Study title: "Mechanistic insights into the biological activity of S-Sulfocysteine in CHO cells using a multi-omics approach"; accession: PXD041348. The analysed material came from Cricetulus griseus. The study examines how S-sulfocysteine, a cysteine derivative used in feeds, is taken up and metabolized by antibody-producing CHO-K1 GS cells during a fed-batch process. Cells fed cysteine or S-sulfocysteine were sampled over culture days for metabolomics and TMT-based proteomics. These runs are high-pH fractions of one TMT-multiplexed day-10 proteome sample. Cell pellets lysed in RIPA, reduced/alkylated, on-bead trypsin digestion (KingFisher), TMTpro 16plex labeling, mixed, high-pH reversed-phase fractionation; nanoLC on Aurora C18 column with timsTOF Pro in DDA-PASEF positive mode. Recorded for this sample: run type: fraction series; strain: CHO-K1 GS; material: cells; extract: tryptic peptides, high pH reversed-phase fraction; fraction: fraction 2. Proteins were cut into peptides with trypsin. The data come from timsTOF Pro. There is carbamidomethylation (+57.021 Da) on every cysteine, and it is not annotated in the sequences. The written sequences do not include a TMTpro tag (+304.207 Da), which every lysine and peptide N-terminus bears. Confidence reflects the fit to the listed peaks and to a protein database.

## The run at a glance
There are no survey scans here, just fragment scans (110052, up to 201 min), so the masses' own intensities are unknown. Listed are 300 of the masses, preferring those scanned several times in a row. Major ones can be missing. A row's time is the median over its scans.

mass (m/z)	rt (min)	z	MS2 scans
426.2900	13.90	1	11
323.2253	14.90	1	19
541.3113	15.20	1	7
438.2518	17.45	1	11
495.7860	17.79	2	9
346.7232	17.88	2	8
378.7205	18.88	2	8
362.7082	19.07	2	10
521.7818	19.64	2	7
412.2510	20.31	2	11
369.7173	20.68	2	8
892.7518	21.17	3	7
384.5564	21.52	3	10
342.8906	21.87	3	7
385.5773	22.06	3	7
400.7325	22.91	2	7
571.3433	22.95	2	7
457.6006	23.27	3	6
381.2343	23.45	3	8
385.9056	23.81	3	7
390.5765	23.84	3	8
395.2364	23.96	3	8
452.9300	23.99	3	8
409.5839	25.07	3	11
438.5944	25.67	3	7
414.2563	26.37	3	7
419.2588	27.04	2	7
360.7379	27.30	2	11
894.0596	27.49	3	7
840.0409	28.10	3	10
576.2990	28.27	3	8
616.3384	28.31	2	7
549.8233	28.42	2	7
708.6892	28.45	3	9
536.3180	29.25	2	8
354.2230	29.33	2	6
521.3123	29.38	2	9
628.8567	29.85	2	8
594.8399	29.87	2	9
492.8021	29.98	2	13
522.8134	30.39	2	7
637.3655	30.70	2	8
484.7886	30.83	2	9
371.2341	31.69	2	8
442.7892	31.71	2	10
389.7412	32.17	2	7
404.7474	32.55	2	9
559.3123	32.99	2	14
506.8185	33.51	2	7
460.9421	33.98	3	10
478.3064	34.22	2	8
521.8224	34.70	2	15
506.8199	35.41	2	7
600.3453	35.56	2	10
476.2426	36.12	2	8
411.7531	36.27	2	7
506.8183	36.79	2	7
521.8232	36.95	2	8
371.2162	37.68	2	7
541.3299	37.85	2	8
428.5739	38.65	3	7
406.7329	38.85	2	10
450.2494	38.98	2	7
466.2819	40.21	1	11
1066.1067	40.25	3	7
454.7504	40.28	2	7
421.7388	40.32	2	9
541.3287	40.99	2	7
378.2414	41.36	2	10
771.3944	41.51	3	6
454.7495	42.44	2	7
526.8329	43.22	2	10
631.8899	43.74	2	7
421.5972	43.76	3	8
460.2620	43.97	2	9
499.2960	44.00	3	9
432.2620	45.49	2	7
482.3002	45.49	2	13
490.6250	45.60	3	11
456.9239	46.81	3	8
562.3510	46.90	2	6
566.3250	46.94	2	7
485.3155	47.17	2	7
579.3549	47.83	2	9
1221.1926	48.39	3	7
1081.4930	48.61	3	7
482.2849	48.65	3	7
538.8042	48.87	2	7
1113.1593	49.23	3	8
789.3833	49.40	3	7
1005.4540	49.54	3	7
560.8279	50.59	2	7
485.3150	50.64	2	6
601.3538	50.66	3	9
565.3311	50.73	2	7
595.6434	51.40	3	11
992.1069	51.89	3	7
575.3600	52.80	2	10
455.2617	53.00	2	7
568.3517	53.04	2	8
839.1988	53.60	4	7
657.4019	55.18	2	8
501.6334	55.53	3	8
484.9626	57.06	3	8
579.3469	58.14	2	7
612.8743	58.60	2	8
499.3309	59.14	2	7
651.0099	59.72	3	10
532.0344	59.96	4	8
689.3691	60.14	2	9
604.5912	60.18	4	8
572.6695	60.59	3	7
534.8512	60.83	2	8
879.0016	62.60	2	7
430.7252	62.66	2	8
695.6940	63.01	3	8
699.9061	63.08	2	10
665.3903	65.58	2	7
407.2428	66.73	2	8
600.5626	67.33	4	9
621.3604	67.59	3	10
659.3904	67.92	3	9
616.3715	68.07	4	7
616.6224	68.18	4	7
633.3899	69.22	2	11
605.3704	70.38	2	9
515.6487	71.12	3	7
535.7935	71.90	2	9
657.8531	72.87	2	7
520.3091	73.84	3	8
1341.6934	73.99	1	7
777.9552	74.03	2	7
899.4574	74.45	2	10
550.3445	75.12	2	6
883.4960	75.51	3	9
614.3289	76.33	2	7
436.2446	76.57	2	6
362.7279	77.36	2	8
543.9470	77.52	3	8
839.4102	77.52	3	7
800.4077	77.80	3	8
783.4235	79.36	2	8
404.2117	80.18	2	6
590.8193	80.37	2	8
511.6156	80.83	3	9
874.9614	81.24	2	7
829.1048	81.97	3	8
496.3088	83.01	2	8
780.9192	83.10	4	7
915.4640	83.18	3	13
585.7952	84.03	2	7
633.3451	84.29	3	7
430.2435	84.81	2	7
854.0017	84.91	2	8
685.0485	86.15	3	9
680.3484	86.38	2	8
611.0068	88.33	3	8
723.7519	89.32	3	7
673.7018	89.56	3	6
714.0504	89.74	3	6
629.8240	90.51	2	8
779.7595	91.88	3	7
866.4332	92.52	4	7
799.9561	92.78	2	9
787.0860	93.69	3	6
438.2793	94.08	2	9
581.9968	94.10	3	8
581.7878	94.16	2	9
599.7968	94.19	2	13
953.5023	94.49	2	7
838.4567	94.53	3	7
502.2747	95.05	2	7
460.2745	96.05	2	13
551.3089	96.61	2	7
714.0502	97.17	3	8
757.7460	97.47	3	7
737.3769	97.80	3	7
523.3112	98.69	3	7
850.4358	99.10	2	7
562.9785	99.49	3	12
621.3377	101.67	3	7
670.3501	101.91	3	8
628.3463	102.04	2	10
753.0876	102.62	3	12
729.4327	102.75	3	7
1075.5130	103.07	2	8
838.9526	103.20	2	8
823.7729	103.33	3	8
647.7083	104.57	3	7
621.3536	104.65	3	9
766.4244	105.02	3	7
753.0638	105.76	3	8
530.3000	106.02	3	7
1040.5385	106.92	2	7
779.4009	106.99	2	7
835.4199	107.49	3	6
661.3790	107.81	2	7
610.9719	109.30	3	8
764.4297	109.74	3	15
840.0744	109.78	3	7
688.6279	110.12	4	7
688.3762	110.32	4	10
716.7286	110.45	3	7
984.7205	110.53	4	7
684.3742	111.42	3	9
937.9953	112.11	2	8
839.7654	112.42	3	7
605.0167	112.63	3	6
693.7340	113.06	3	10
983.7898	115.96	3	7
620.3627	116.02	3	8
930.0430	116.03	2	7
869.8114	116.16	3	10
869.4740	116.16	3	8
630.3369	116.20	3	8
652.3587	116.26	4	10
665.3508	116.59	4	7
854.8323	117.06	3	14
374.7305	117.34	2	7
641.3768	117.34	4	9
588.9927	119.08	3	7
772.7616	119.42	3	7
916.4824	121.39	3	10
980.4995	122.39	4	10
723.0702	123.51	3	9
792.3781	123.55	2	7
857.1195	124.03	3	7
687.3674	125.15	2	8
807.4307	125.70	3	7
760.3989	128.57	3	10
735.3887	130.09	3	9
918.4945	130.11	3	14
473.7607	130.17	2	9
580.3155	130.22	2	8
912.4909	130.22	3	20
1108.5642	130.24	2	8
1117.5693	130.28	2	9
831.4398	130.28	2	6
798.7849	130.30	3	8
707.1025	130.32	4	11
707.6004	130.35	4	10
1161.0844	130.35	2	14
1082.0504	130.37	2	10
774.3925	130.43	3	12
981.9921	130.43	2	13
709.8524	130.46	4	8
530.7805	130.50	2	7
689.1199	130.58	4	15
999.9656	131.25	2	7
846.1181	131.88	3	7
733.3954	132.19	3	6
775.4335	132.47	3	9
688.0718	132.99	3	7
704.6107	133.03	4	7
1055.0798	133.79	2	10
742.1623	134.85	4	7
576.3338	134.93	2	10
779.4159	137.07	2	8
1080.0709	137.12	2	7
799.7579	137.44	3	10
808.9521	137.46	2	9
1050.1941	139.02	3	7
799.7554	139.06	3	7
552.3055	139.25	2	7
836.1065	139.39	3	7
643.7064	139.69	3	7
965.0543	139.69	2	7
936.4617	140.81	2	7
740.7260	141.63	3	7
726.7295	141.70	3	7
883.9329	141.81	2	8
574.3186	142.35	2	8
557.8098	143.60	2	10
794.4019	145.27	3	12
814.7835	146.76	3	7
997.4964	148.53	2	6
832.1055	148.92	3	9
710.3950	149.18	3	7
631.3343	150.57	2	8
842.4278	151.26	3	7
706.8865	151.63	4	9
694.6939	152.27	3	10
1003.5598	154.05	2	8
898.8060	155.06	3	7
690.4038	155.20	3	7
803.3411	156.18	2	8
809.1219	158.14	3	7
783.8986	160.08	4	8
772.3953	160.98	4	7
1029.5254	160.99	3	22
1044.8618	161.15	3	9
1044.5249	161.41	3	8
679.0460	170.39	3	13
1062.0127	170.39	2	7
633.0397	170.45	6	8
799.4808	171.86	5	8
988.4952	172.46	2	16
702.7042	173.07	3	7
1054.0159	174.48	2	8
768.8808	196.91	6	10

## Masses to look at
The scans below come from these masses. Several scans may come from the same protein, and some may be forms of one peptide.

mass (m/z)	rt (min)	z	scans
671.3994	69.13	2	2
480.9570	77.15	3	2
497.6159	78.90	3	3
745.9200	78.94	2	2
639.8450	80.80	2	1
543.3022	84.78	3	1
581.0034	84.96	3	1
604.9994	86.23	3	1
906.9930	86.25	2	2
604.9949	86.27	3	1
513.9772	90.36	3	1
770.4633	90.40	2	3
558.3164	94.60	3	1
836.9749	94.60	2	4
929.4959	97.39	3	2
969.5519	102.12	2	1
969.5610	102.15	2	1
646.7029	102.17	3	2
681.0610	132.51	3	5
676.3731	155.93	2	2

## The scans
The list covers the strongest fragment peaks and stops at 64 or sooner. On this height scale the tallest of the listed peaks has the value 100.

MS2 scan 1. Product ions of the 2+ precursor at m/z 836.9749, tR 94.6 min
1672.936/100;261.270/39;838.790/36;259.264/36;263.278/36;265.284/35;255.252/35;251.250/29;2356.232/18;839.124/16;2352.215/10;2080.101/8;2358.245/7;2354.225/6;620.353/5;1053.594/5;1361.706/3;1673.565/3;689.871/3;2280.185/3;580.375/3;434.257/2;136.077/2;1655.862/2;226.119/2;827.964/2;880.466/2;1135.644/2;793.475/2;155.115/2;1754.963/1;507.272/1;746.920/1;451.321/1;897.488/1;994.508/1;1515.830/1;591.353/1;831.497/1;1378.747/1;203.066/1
Rank 1: DSLPYNVEK
Assignment confidence: probable
Source protein: Transport and Golgi organization protein 1 homolog (Mia3, A0A9J7JJW1)
Interpreted peaks: precursor 1672.936, b3 620.353, y6 1053.594, Imm-Y 136.077, precursor-H2O 2+ 827.964, b5 880.466, y4 793.475, b2 507.272, y1 451.321, b6 994.508

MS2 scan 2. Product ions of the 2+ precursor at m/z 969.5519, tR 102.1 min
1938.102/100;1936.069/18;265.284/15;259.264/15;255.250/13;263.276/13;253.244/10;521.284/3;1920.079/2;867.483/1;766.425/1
Rank 1: TDPQLVITGEEK
Assignment confidence: probable
Source protein: Transport and Golgi organization protein 1 homolog (Mia3, A0A9J7JJW1)
Interpreted peaks: precursor 1938.102, b2 521.284, y5 867.483, y4 766.425

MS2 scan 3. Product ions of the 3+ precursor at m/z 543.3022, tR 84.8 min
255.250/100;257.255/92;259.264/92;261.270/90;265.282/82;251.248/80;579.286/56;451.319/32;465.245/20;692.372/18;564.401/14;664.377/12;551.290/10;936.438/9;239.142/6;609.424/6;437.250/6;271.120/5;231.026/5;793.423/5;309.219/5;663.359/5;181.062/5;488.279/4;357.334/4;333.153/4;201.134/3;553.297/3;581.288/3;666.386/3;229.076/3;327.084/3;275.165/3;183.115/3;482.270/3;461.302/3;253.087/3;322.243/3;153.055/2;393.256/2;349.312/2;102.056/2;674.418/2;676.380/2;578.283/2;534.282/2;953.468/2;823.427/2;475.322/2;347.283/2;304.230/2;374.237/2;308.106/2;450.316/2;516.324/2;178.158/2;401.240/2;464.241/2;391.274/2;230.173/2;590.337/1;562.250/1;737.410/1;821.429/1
Rank 1: CNLEDQIK
Assignment confidence: secure
Source protein: Transport and Golgi organization protein 1 homolog (Mia3, A0A9J7JJW1)
Interpreted peaks: b2 579.286, y1 451.319, b1 465.245, b3 692.372, y2 564.401, a3 664.377, a2 551.290, b5 936.438, a1 437.250, Imm-E 102.056

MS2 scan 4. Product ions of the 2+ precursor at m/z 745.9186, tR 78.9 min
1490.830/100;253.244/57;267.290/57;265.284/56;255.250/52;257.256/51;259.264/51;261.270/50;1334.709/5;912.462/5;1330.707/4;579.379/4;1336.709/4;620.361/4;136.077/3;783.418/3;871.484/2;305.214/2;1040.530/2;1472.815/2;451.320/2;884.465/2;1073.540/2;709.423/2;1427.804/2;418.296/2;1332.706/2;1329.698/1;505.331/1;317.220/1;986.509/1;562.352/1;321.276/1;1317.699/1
Rank 1: LSDYEQK
Assignment confidence: probable
Source protein: Transport and Golgi organization protein 1 homolog (Mia3, A0A9J7JJW1)
Interpreted peaks: precursor 1490.830, b5 912.462, y2 579.379, b3 620.361, Imm-Y 136.077, b4 783.418, y4 871.484, intact tag 305.214, b6 1040.530, y1 451.320, a5 884.465, y6 1073.540, b1 418.296, b2 505.331, y5 986.509, y2-NH3 562.352

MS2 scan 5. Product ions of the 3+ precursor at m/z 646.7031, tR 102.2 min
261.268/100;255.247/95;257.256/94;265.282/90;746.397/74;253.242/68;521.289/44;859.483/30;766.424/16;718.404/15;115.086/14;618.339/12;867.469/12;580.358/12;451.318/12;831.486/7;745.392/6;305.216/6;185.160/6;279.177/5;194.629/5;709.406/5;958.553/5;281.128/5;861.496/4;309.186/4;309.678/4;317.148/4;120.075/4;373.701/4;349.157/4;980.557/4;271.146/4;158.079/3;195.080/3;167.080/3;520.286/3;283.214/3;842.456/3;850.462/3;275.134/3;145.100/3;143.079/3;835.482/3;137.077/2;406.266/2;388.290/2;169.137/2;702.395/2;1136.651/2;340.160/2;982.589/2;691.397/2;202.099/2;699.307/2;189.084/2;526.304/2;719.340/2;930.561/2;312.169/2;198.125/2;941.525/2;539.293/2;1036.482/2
The same neutral mass as scan 2, in a different charge state and at about the same time. Recurring here: that scan's b2, y4 and y5.
Rank 1: TDPQLVITGEEK
Assignment confidence: secure
Source protein: Transport and Golgi organization protein 1 homolog (Mia3, A0A9J7JJW1)
Interpreted peaks: b4 746.397, b2 521.289, b5 859.483, y4 766.424, a4 718.404, b3 618.339, y5 867.469, y2 580.358, y1 451.318, a5 831.486, intact tag 305.216, y3 709.406, b6 958.553, y6 980.557, b5-NH3 842.456, b1 406.266, y3-H2O 691.397, a6 930.561, b6-NH3 941.525

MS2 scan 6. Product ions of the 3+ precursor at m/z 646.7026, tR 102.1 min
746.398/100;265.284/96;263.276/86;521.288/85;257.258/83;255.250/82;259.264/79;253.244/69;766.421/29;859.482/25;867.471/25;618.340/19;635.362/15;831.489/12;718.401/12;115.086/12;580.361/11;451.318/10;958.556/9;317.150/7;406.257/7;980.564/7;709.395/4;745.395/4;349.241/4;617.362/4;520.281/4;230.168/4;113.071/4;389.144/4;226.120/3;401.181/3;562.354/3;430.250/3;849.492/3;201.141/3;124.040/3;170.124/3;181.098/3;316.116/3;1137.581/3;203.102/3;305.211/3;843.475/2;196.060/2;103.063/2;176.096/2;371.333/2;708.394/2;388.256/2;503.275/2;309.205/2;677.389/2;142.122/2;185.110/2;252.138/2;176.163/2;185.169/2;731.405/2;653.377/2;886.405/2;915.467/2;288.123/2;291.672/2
Same precursor as scan 5 and at about the same time. Shared peaks include scan 5's b4, b5, b6, y1, y2, y4, y5 and y6.
Rank 1: TDPQLVITGEEK
Assignment confidence: secure
Source protein: Transport and Golgi organization protein 1 homolog (Mia3, A0A9J7JJW1)
Interpreted peaks: b4 746.398, b2 521.288, y4 766.421, b5 859.482, y5 867.471, b3 618.340, a5 831.489, a4 718.401, y2 580.361, y1 451.318, b6 958.556, b1 406.257, y6 980.564, y2-H2O 562.354, intact tag 305.211, b2-H2O 503.275

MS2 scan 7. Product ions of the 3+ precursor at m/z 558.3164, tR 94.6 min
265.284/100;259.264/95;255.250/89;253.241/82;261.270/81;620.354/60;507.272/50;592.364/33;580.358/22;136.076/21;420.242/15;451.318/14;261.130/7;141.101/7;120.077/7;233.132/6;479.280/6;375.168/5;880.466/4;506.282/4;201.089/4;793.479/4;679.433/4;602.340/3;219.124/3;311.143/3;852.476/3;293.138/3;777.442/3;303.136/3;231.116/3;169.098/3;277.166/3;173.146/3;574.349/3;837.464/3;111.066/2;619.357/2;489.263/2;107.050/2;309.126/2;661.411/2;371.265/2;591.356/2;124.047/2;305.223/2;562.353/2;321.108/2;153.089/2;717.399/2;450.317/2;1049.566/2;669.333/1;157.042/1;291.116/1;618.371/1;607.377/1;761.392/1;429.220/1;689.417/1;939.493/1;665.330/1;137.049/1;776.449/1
Same neutral mass as scan 1, at another charge and at about the same time. Recurring here: scan 1's b2, b3, b5, y1 and y4.
Rank 1: DSLPYNVEK
Assignment confidence: secure
Source protein: Transport and Golgi organization protein 1 homolog (Mia3, A0A9J7JJW1)
Interpreted peaks: b3 620.354, b2 507.272, a3 592.364, y2 580.358, Imm-Y 136.076, b1 420.242, y1 451.318, a2 479.280, b5 880.466, y4 793.479, y3 679.433, b3-H2O 602.340, a5 852.476, b2-H2O 489.263, y3-H2O 661.411, y2-H2O 562.353, b4 717.399, a4 689.417, y5-NH3 939.493, y4-NH3 776.449

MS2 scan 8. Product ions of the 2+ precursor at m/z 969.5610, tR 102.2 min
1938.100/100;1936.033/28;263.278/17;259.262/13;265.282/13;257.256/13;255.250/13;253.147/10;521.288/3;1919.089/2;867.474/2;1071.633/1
Rank 1: TDPQLVITGEEK
Assignment confidence: uncertain
Source protein: Transport and Golgi organization protein 1 homolog (Mia3, A0A9J7JJW1), if the peptide is right
Interpreted peaks: precursor 1938.100, b2 521.288, y5 867.474, b7 1071.633

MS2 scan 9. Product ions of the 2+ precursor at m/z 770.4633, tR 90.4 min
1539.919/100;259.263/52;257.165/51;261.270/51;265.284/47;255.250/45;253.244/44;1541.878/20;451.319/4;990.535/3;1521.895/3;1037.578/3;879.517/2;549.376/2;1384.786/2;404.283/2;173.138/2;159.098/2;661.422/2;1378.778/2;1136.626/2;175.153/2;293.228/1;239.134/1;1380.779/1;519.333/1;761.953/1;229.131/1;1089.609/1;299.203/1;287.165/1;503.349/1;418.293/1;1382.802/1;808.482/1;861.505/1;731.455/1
Rank 1: VVSAAEEVK
Assignment confidence: probable
Source protein: Transport and Golgi organization protein 1 homolog (Mia3, A0A9J7JJW1)
Interpreted peaks: precursor 1539.919, y1 451.319, b7 990.535, y7 1037.578, y5 879.517, b1 404.283, b4 661.422, y8 1136.626, precursor-NH3 2+ 761.953, b8 1089.609, b2 503.349, y4 808.482, b6 861.505

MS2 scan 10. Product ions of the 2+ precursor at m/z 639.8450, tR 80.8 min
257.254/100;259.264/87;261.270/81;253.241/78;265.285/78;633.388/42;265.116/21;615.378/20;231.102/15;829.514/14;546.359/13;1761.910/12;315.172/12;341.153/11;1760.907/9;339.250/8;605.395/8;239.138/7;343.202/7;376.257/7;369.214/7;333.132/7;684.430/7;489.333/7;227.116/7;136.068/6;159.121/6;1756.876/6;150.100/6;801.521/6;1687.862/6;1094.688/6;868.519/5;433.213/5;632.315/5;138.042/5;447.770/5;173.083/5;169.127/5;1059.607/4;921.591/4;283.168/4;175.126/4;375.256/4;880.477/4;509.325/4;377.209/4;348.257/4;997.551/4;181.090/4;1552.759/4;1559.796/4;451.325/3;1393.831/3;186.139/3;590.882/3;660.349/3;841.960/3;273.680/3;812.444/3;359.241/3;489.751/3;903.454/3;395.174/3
Rank 1: ALGSPVTESN
Assignment confidence: favoured
Source protein: Transport and Golgi organization protein 1 homolog (Mia3, A0A9J7JJW1), if the peptide is right
Interpreted peaks: b4 633.388, b4-H2O 615.378, b6 829.514, b3 546.359, a4 605.395, b1 376.257, b2 489.333, a6 801.521, b8 1059.607, a1 348.257, y9 903.454

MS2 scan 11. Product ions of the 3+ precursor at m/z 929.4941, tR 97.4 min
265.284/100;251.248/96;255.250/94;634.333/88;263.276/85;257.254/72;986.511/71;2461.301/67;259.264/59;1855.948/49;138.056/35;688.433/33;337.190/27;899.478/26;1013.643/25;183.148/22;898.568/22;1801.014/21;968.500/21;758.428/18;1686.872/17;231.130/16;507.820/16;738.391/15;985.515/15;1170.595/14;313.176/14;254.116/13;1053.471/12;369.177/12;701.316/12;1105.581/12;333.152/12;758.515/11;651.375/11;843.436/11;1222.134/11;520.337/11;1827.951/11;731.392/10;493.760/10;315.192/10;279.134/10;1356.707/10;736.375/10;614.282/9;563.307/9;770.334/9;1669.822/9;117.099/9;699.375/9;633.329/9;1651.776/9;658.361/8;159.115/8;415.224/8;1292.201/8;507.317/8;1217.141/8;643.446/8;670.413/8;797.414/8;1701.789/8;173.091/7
Rank 1: EEAPPASPSSVQDSSPASKPIP
Assignment confidence: probable
Source protein: Transport and Golgi organization protein 1 homolog (Mia3, A0A9J7JJW1)
Interpreted peaks: b3 634.333, b7 986.511, b19 2461.301, int PASK 688.433, int APPA 337.190, b6 899.478, y7 1013.643, y6-H2O 898.568, b7-H2O 968.500, y14-NH3 1686.872, b9 1170.595, y4 758.515, b19-H2O 2+ 1222.134, b4 731.392, b11 1356.707, int PSSVQD 614.282, b2 563.307, y7 2+ 507.317, int KPI 643.446

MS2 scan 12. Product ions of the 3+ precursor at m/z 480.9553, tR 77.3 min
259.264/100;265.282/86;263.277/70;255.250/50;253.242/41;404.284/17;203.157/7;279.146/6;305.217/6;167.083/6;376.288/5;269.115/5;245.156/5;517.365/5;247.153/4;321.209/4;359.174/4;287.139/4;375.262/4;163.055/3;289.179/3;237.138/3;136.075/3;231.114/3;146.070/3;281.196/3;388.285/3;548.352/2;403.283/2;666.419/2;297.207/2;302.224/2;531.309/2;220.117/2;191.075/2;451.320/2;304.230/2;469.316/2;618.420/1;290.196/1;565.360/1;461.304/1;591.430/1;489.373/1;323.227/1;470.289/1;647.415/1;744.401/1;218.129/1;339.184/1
Rank 1: VLEETNK
Assignment confidence: probable
Source protein: Transport and Golgi organization protein 1 homolog (Mia3, A0A9J7JJW1)
Interpreted peaks: b1 404.284, intact tag 305.217, a1 376.288, b2 517.365, y3 666.419, y1 451.320, a3 618.420, y2 565.360, a2 489.373

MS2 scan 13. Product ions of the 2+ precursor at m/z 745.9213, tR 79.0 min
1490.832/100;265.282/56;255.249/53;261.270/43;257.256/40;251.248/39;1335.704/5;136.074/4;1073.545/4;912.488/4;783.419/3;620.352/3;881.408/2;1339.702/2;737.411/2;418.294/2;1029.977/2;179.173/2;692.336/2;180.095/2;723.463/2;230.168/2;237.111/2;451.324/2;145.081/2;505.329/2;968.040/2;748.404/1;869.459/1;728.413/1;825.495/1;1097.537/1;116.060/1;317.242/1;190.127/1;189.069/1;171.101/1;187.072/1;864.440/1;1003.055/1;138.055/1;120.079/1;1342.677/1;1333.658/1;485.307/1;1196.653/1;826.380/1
The same precursor as scan 4 and at about the same time. Shared peaks include that scan's b1, b2, b3, b4, y1 and y6.
Rank 1: LSDYEQK
Assignment confidence: uncertain
Not ruled out: ISDSEGFK - outside chance
Source protein: Transport and Golgi organization protein 1 homolog (Mia3, A0A9J7JJW1), if the peptide is right
Interpreted peaks (first sequence): precursor 1490.832, Imm-Y 136.074, y6 1073.545, b4 783.419, b3 620.352, precursor-NH3 2+ 737.411, b1 418.294, y1 451.324, b2 505.329

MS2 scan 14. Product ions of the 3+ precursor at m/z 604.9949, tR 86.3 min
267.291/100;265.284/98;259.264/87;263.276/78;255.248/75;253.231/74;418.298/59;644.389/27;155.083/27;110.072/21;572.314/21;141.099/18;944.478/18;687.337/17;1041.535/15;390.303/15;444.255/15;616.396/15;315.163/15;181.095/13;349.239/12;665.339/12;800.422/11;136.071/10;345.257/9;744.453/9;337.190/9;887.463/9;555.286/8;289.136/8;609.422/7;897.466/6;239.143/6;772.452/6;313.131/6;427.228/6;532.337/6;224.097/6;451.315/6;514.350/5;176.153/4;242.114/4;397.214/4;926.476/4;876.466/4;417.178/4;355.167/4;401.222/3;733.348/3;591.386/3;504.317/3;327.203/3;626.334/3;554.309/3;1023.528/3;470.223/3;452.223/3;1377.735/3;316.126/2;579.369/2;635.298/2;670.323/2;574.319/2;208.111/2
Rank 1: LPEQPGSLDQPATR
Assignment confidence: secure
Source protein: Transport and Golgi organization protein 1 homolog (Mia3, A0A9J7JJW1)
Interpreted peaks: b1 418.298, b3 644.389, y5 572.314, y9 944.478, y6 687.337, y10 1041.535, a1 390.303, y4 444.255, a3 616.396, y7 800.422, a4 744.453, y8 887.463, y5-NH3 555.286, b4 772.452, y4-NH3 427.228, int PGS 242.114, y9-H2O 926.476, y5-H2O 554.309, y10-H2O 1023.528, int PGSLD 470.223, y6-NH3 670.323

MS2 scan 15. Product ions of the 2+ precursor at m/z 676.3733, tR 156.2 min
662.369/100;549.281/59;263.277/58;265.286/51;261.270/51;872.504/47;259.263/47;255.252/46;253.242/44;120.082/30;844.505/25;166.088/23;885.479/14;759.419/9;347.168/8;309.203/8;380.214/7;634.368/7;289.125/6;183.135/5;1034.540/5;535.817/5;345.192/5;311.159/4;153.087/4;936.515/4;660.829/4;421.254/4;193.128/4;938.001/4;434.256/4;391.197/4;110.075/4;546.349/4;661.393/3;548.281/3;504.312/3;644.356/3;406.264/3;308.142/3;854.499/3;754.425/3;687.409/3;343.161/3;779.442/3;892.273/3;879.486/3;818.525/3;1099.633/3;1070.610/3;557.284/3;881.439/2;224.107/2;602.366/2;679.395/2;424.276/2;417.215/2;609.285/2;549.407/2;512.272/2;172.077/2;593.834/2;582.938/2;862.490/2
Rank 1: EDLPIINSF
Assignment confidence: secure
Source protein: Transport and Golgi organization protein 1 homolog (Mia3, A0A9J7JJW1)
Interpreted peaks: b3 662.369, b2 549.281, b5 872.504, Imm-F 120.082, a5 844.505, y1 166.088, b4 759.419, a3 634.368, b1 434.256, b3-H2O 644.356, a1 406.264, b5-H2O 854.499, b7 1099.633

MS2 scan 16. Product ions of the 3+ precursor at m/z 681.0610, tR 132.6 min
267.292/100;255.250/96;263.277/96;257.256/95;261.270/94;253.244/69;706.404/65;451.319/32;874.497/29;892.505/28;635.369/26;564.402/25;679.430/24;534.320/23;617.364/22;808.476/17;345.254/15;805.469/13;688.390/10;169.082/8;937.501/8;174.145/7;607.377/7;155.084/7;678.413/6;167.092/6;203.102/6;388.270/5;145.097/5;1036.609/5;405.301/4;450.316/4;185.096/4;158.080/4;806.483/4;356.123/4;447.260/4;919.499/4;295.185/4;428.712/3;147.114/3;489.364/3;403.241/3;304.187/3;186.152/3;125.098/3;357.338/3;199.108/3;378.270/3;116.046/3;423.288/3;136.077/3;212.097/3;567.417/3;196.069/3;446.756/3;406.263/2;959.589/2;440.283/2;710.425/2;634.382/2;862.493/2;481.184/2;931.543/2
Rank 1: TQTAVSIVEEDLK
Assignment confidence: secure
Source protein: Transport and Golgi organization protein 1 homolog (Mia3, A0A9J7JJW1)
Interpreted peaks: b4 706.404, y1 451.319, b6-H2O 874.497, b6 892.505, b3 635.369, y2 564.402, y3 679.430, b2 534.320, b3-H2O 617.364, y4 808.476, b5 805.469, b4-H2O 688.390, a3 607.377, a4 678.413, y5-H2O 919.499, a1 378.270, b1 406.263

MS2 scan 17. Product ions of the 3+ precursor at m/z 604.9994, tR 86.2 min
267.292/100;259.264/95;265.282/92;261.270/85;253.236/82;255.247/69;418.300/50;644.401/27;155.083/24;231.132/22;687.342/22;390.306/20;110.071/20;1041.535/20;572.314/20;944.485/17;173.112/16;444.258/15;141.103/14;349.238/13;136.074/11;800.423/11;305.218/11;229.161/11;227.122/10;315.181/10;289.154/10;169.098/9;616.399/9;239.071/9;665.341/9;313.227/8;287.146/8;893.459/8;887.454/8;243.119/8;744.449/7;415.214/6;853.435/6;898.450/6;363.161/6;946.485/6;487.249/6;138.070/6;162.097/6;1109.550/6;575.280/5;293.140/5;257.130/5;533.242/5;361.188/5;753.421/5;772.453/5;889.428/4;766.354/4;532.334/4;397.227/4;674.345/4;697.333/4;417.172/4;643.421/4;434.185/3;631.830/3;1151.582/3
Same precursor as scan 14 and at about the same time. The peaks in common include that scan's b4, y4, y5, y6, y7, y8, y9 and y10.
Rank 1: LPEQPGSLDQPATR
Assignment confidence: secure
Source protein: Transport and Golgi organization protein 1 homolog (Mia3, A0A9J7JJW1)
Interpreted peaks: b1 418.300, b3 644.401, y6 687.342, a1 390.306, y10 1041.535, y5 572.314, y9 944.485, y4 444.258, y7 800.423, a3 616.399, y8 887.454, b4 772.453, y11-H2O 1151.582

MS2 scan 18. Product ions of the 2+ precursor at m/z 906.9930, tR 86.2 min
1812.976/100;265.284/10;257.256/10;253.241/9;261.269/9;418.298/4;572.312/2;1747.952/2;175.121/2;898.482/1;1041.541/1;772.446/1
The same neutral mass as scan 17, at another charge and at about the same time. Recurring here: scan 17's b1, b4, y5 and y10.
Rank 1: LPEQPGSLDQPATR
Assignment confidence: probable
Source protein: Transport and Golgi organization protein 1 homolog (Mia3, A0A9J7JJW1)
Interpreted peaks: precursor 1812.976, b1 418.298, y5 572.312, y1 175.121, precursor-NH3 2+ 898.482, y10 1041.541, b4 772.446

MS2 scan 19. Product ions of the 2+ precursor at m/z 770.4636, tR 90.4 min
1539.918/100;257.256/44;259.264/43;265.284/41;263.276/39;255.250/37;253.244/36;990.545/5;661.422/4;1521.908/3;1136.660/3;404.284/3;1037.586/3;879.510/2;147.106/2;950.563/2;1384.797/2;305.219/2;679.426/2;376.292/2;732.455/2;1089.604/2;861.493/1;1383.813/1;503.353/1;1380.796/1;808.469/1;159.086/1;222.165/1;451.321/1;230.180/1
The same precursor as scan 9 and at about the same time. Recurring here: that scan's b4, b6, b7, b8, y1, y4, y5 and y7.
Rank 1: VVSAAEEVK
Assignment confidence: probable
Source protein: Transport and Golgi organization protein 1 homolog (Mia3, A0A9J7JJW1)
Interpreted peaks: precursor 1539.918, b7 990.545, b4 661.422, y8 1136.660, b1 404.284, y7 1037.586, y5 879.510, y6 950.563, y3 679.426, a1 376.292, b5 732.455, b8 1089.604, b6 861.493, b2 503.353, y4 808.469, y1 451.321

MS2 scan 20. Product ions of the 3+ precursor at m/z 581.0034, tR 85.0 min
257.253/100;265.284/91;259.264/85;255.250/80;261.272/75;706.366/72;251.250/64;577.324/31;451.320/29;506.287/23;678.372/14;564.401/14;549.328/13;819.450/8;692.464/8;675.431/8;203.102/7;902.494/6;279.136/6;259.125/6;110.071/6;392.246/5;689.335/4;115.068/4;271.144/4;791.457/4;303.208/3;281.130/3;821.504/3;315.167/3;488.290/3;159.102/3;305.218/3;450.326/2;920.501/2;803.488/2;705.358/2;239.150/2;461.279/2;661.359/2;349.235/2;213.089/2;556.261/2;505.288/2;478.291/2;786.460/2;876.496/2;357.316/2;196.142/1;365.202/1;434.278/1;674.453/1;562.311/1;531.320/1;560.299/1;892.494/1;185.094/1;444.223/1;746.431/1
Rank 1: SNAELTEQIK
Assignment confidence: secure
Source protein: Transport and Golgi organization protein 1 homolog (Mia3, A0A9J7JJW1)
Interpreted peaks: b4 706.366, b3 577.324, y1 451.320, b2 506.287, a4 678.372, y2 564.401, a3 549.328, b5 819.450, y3 692.464, y3-NH3 675.431, b6-H2O 902.494, b1 392.246, b4-NH3 689.335, a5 791.457, y4 821.504, b6 920.501, y4-H2O 803.488, a2 478.291, y3-H2O 674.453, b3-NH3 560.299

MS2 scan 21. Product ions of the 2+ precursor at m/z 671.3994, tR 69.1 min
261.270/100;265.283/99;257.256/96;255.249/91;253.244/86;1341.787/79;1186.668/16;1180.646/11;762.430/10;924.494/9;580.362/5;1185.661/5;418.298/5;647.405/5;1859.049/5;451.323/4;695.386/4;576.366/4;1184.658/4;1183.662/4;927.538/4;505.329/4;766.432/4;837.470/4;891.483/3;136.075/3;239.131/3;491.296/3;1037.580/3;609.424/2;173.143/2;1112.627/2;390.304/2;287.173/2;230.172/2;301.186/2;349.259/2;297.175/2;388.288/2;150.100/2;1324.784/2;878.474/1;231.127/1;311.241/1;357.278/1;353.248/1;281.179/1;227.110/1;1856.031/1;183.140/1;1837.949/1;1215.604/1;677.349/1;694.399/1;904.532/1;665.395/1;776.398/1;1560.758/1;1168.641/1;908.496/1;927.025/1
Rank 1: LSAADEK
Assignment confidence: probable
Source protein: Transport and Golgi organization protein 1 homolog (Mia3, A0A9J7JJW1)
Interpreted peaks: precursor 1341.787, b5 762.430, y6 924.494, y2 580.362, b1 418.298, b4 647.405, y1 451.323, y3 695.386, b3 576.366, b2 505.329, y4 766.432, y5 837.470, b6 891.483, a1 390.304

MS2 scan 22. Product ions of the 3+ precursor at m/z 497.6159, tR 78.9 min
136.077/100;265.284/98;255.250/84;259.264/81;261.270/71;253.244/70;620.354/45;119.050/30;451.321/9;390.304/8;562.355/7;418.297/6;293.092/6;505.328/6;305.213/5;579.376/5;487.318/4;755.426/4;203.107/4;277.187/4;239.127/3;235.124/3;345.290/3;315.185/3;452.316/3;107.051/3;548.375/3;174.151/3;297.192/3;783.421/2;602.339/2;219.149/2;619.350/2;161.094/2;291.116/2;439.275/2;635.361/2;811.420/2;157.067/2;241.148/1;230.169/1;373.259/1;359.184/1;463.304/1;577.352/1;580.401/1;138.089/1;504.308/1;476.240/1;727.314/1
Same neutral mass as scan 4, at another charge and at about the same time. The peaks in common include that scan's b1, b2, b3, b4, y1 and y2.
Rank 1: LSDYEQK
Assignment confidence: secure
Source protein: Transport and Golgi organization protein 1 homolog (Mia3, A0A9J7JJW1)
Interpreted peaks: Imm-Y 136.077, b3 620.354, y1 451.321, a1 390.304, y2-NH3 562.355, b1 418.297, b2 505.328, intact tag 305.213, y2 579.376, b2-H2O 487.318, a4 755.426, b4 783.421, b3-H2O 602.339

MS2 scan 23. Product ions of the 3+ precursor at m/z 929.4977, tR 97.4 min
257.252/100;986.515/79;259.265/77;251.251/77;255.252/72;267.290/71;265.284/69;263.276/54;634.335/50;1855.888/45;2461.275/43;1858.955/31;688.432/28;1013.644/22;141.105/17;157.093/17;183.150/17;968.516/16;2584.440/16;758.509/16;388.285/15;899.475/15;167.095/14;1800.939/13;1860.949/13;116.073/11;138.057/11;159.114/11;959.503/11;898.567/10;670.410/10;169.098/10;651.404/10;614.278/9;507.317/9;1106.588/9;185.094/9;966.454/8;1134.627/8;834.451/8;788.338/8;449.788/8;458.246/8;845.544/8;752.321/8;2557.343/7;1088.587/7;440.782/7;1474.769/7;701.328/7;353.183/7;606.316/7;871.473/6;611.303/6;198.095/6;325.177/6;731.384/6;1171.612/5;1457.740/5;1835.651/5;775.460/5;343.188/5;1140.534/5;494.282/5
The same precursor as scan 11 and at about the same time. The peaks in common include that scan's b3, b4, b6, b7, b19, y4, y7 and y7 2+.
Rank 1: EEAPPASPSSVQDSSPASKPIP
Assignment confidence: probable
Source protein: Transport and Golgi organization protein 1 homolog (Mia3, A0A9J7JJW1)
Interpreted peaks: b7 986.515, b3 634.335, b19 2461.275, int PASK 688.432, y7 1013.644, b7-H2O 968.516, y4 758.509, b6 899.475, y15 1800.939, y6-H2O 898.567, int PSSVQD 614.278, y7 2+ 507.317, y6-H2O 2+ 449.788, y5 845.544, int PPAS 353.183, b4 731.384

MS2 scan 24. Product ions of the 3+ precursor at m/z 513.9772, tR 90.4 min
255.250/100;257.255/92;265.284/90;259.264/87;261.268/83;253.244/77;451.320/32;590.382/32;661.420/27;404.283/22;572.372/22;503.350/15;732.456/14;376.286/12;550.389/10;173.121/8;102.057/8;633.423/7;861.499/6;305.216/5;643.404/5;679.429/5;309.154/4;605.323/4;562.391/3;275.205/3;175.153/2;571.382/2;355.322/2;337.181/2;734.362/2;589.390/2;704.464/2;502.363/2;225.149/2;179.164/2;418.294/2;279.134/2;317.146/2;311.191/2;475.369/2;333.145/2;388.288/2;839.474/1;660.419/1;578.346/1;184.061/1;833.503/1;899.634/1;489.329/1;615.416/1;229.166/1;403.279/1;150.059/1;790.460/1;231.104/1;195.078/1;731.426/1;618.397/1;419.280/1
The same neutral mass as scan 9, at another charge and at about the same time. The peaks in common include that scan's b1, b2, b4, b6 and y1.
Rank 1: VVSAAEEVK
Assignment confidence: secure
Source protein: Transport and Golgi organization protein 1 homolog (Mia3, A0A9J7JJW1)
Interpreted peaks: y1 451.320, b3 590.382, b4 661.420, b1 404.283, b3-H2O 572.372, b2 503.350, b5 732.456, a1 376.286, y2 550.389, a4 633.423, b6 861.499, intact tag 305.216, b4-H2O 643.404, y3 679.429, a3 562.391, a5 704.464, a6 833.503, y4-H2O 790.460

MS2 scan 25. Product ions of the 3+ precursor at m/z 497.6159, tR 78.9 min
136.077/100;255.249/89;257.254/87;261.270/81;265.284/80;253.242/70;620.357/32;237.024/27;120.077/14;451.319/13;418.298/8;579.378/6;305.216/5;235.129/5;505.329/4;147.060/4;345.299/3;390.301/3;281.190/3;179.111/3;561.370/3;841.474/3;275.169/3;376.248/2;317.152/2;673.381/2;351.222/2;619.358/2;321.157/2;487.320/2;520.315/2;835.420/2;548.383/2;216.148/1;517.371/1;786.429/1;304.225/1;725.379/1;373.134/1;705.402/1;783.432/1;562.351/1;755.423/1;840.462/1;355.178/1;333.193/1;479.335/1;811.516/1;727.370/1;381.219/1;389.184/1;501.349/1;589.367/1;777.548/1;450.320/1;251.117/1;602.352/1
The same precursor as scan 22 and at about the same time. Recurring here: that scan's b1, b2, b3, y1 and y2.
Rank 1: LSDYEQK
Assignment confidence: secure
Source protein: Transport and Golgi organization protein 1 homolog (Mia3, A0A9J7JJW1)
Interpreted peaks: Imm-Y 136.077, b3 620.357, y1 451.319, b1 418.298, y2 579.378, intact tag 305.216, b2 505.329, a1 390.301, y2-H2O 561.370, b2-H2O 487.320, y2-NH3 562.351, b3-H2O 602.352

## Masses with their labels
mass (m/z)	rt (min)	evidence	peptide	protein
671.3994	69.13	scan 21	LSAADEK	Mia3
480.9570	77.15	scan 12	VLEETNK	Mia3
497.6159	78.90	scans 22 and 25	LSDYEQK	Mia3
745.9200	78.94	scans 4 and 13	LSDYEQK	Mia3
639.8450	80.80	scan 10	ALGSPVTESN (uncertain)	Mia3, if the peptide is right
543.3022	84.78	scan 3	CNLEDQIK	Mia3
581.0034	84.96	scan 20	SNAELTEQIK	Mia3
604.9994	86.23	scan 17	LPEQPGSLDQPATR	Mia3
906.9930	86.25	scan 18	LPEQPGSLDQPATR	Mia3
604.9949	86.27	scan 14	LPEQPGSLDQPATR	Mia3
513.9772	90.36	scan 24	VVSAAEEVK	Mia3
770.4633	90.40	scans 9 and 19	VVSAAEEVK	Mia3
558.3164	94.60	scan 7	DSLPYNVEK	Mia3
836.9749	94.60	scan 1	DSLPYNVEK	Mia3
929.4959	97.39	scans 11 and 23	EEAPPASPSSVQDSSPASKPIP	Mia3
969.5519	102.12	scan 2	TDPQLVITGEEK	Mia3
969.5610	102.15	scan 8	TDPQLVITGEEK (uncertain)	Mia3, if the peptide is right
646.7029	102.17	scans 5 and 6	TDPQLVITGEEK	Mia3
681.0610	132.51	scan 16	TQTAVSIVEEDLK	Mia3
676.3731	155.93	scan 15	EDLPIINSF	Mia3

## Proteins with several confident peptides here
- Scans 1, 2, 3, 4, 5, 6, 7, 9, 11, 12, 14, 15, 16, 17, 18, 19, 20, 21, 22, 23, 24 and 25: 12 peptides of Transport and Golgi organization protein 1 homolog (Mia3, A0A9J7JJW1). These scans cover residues 464-475, 888-896, 932-940, 1044-1057, 1262-1268, 1299-1305, 1401-1410, 1488-1500, 1514-1521, 1580-1595 and 1936-1957 of its 1957 residues. Scans 8, 10 and 13 may belong here too.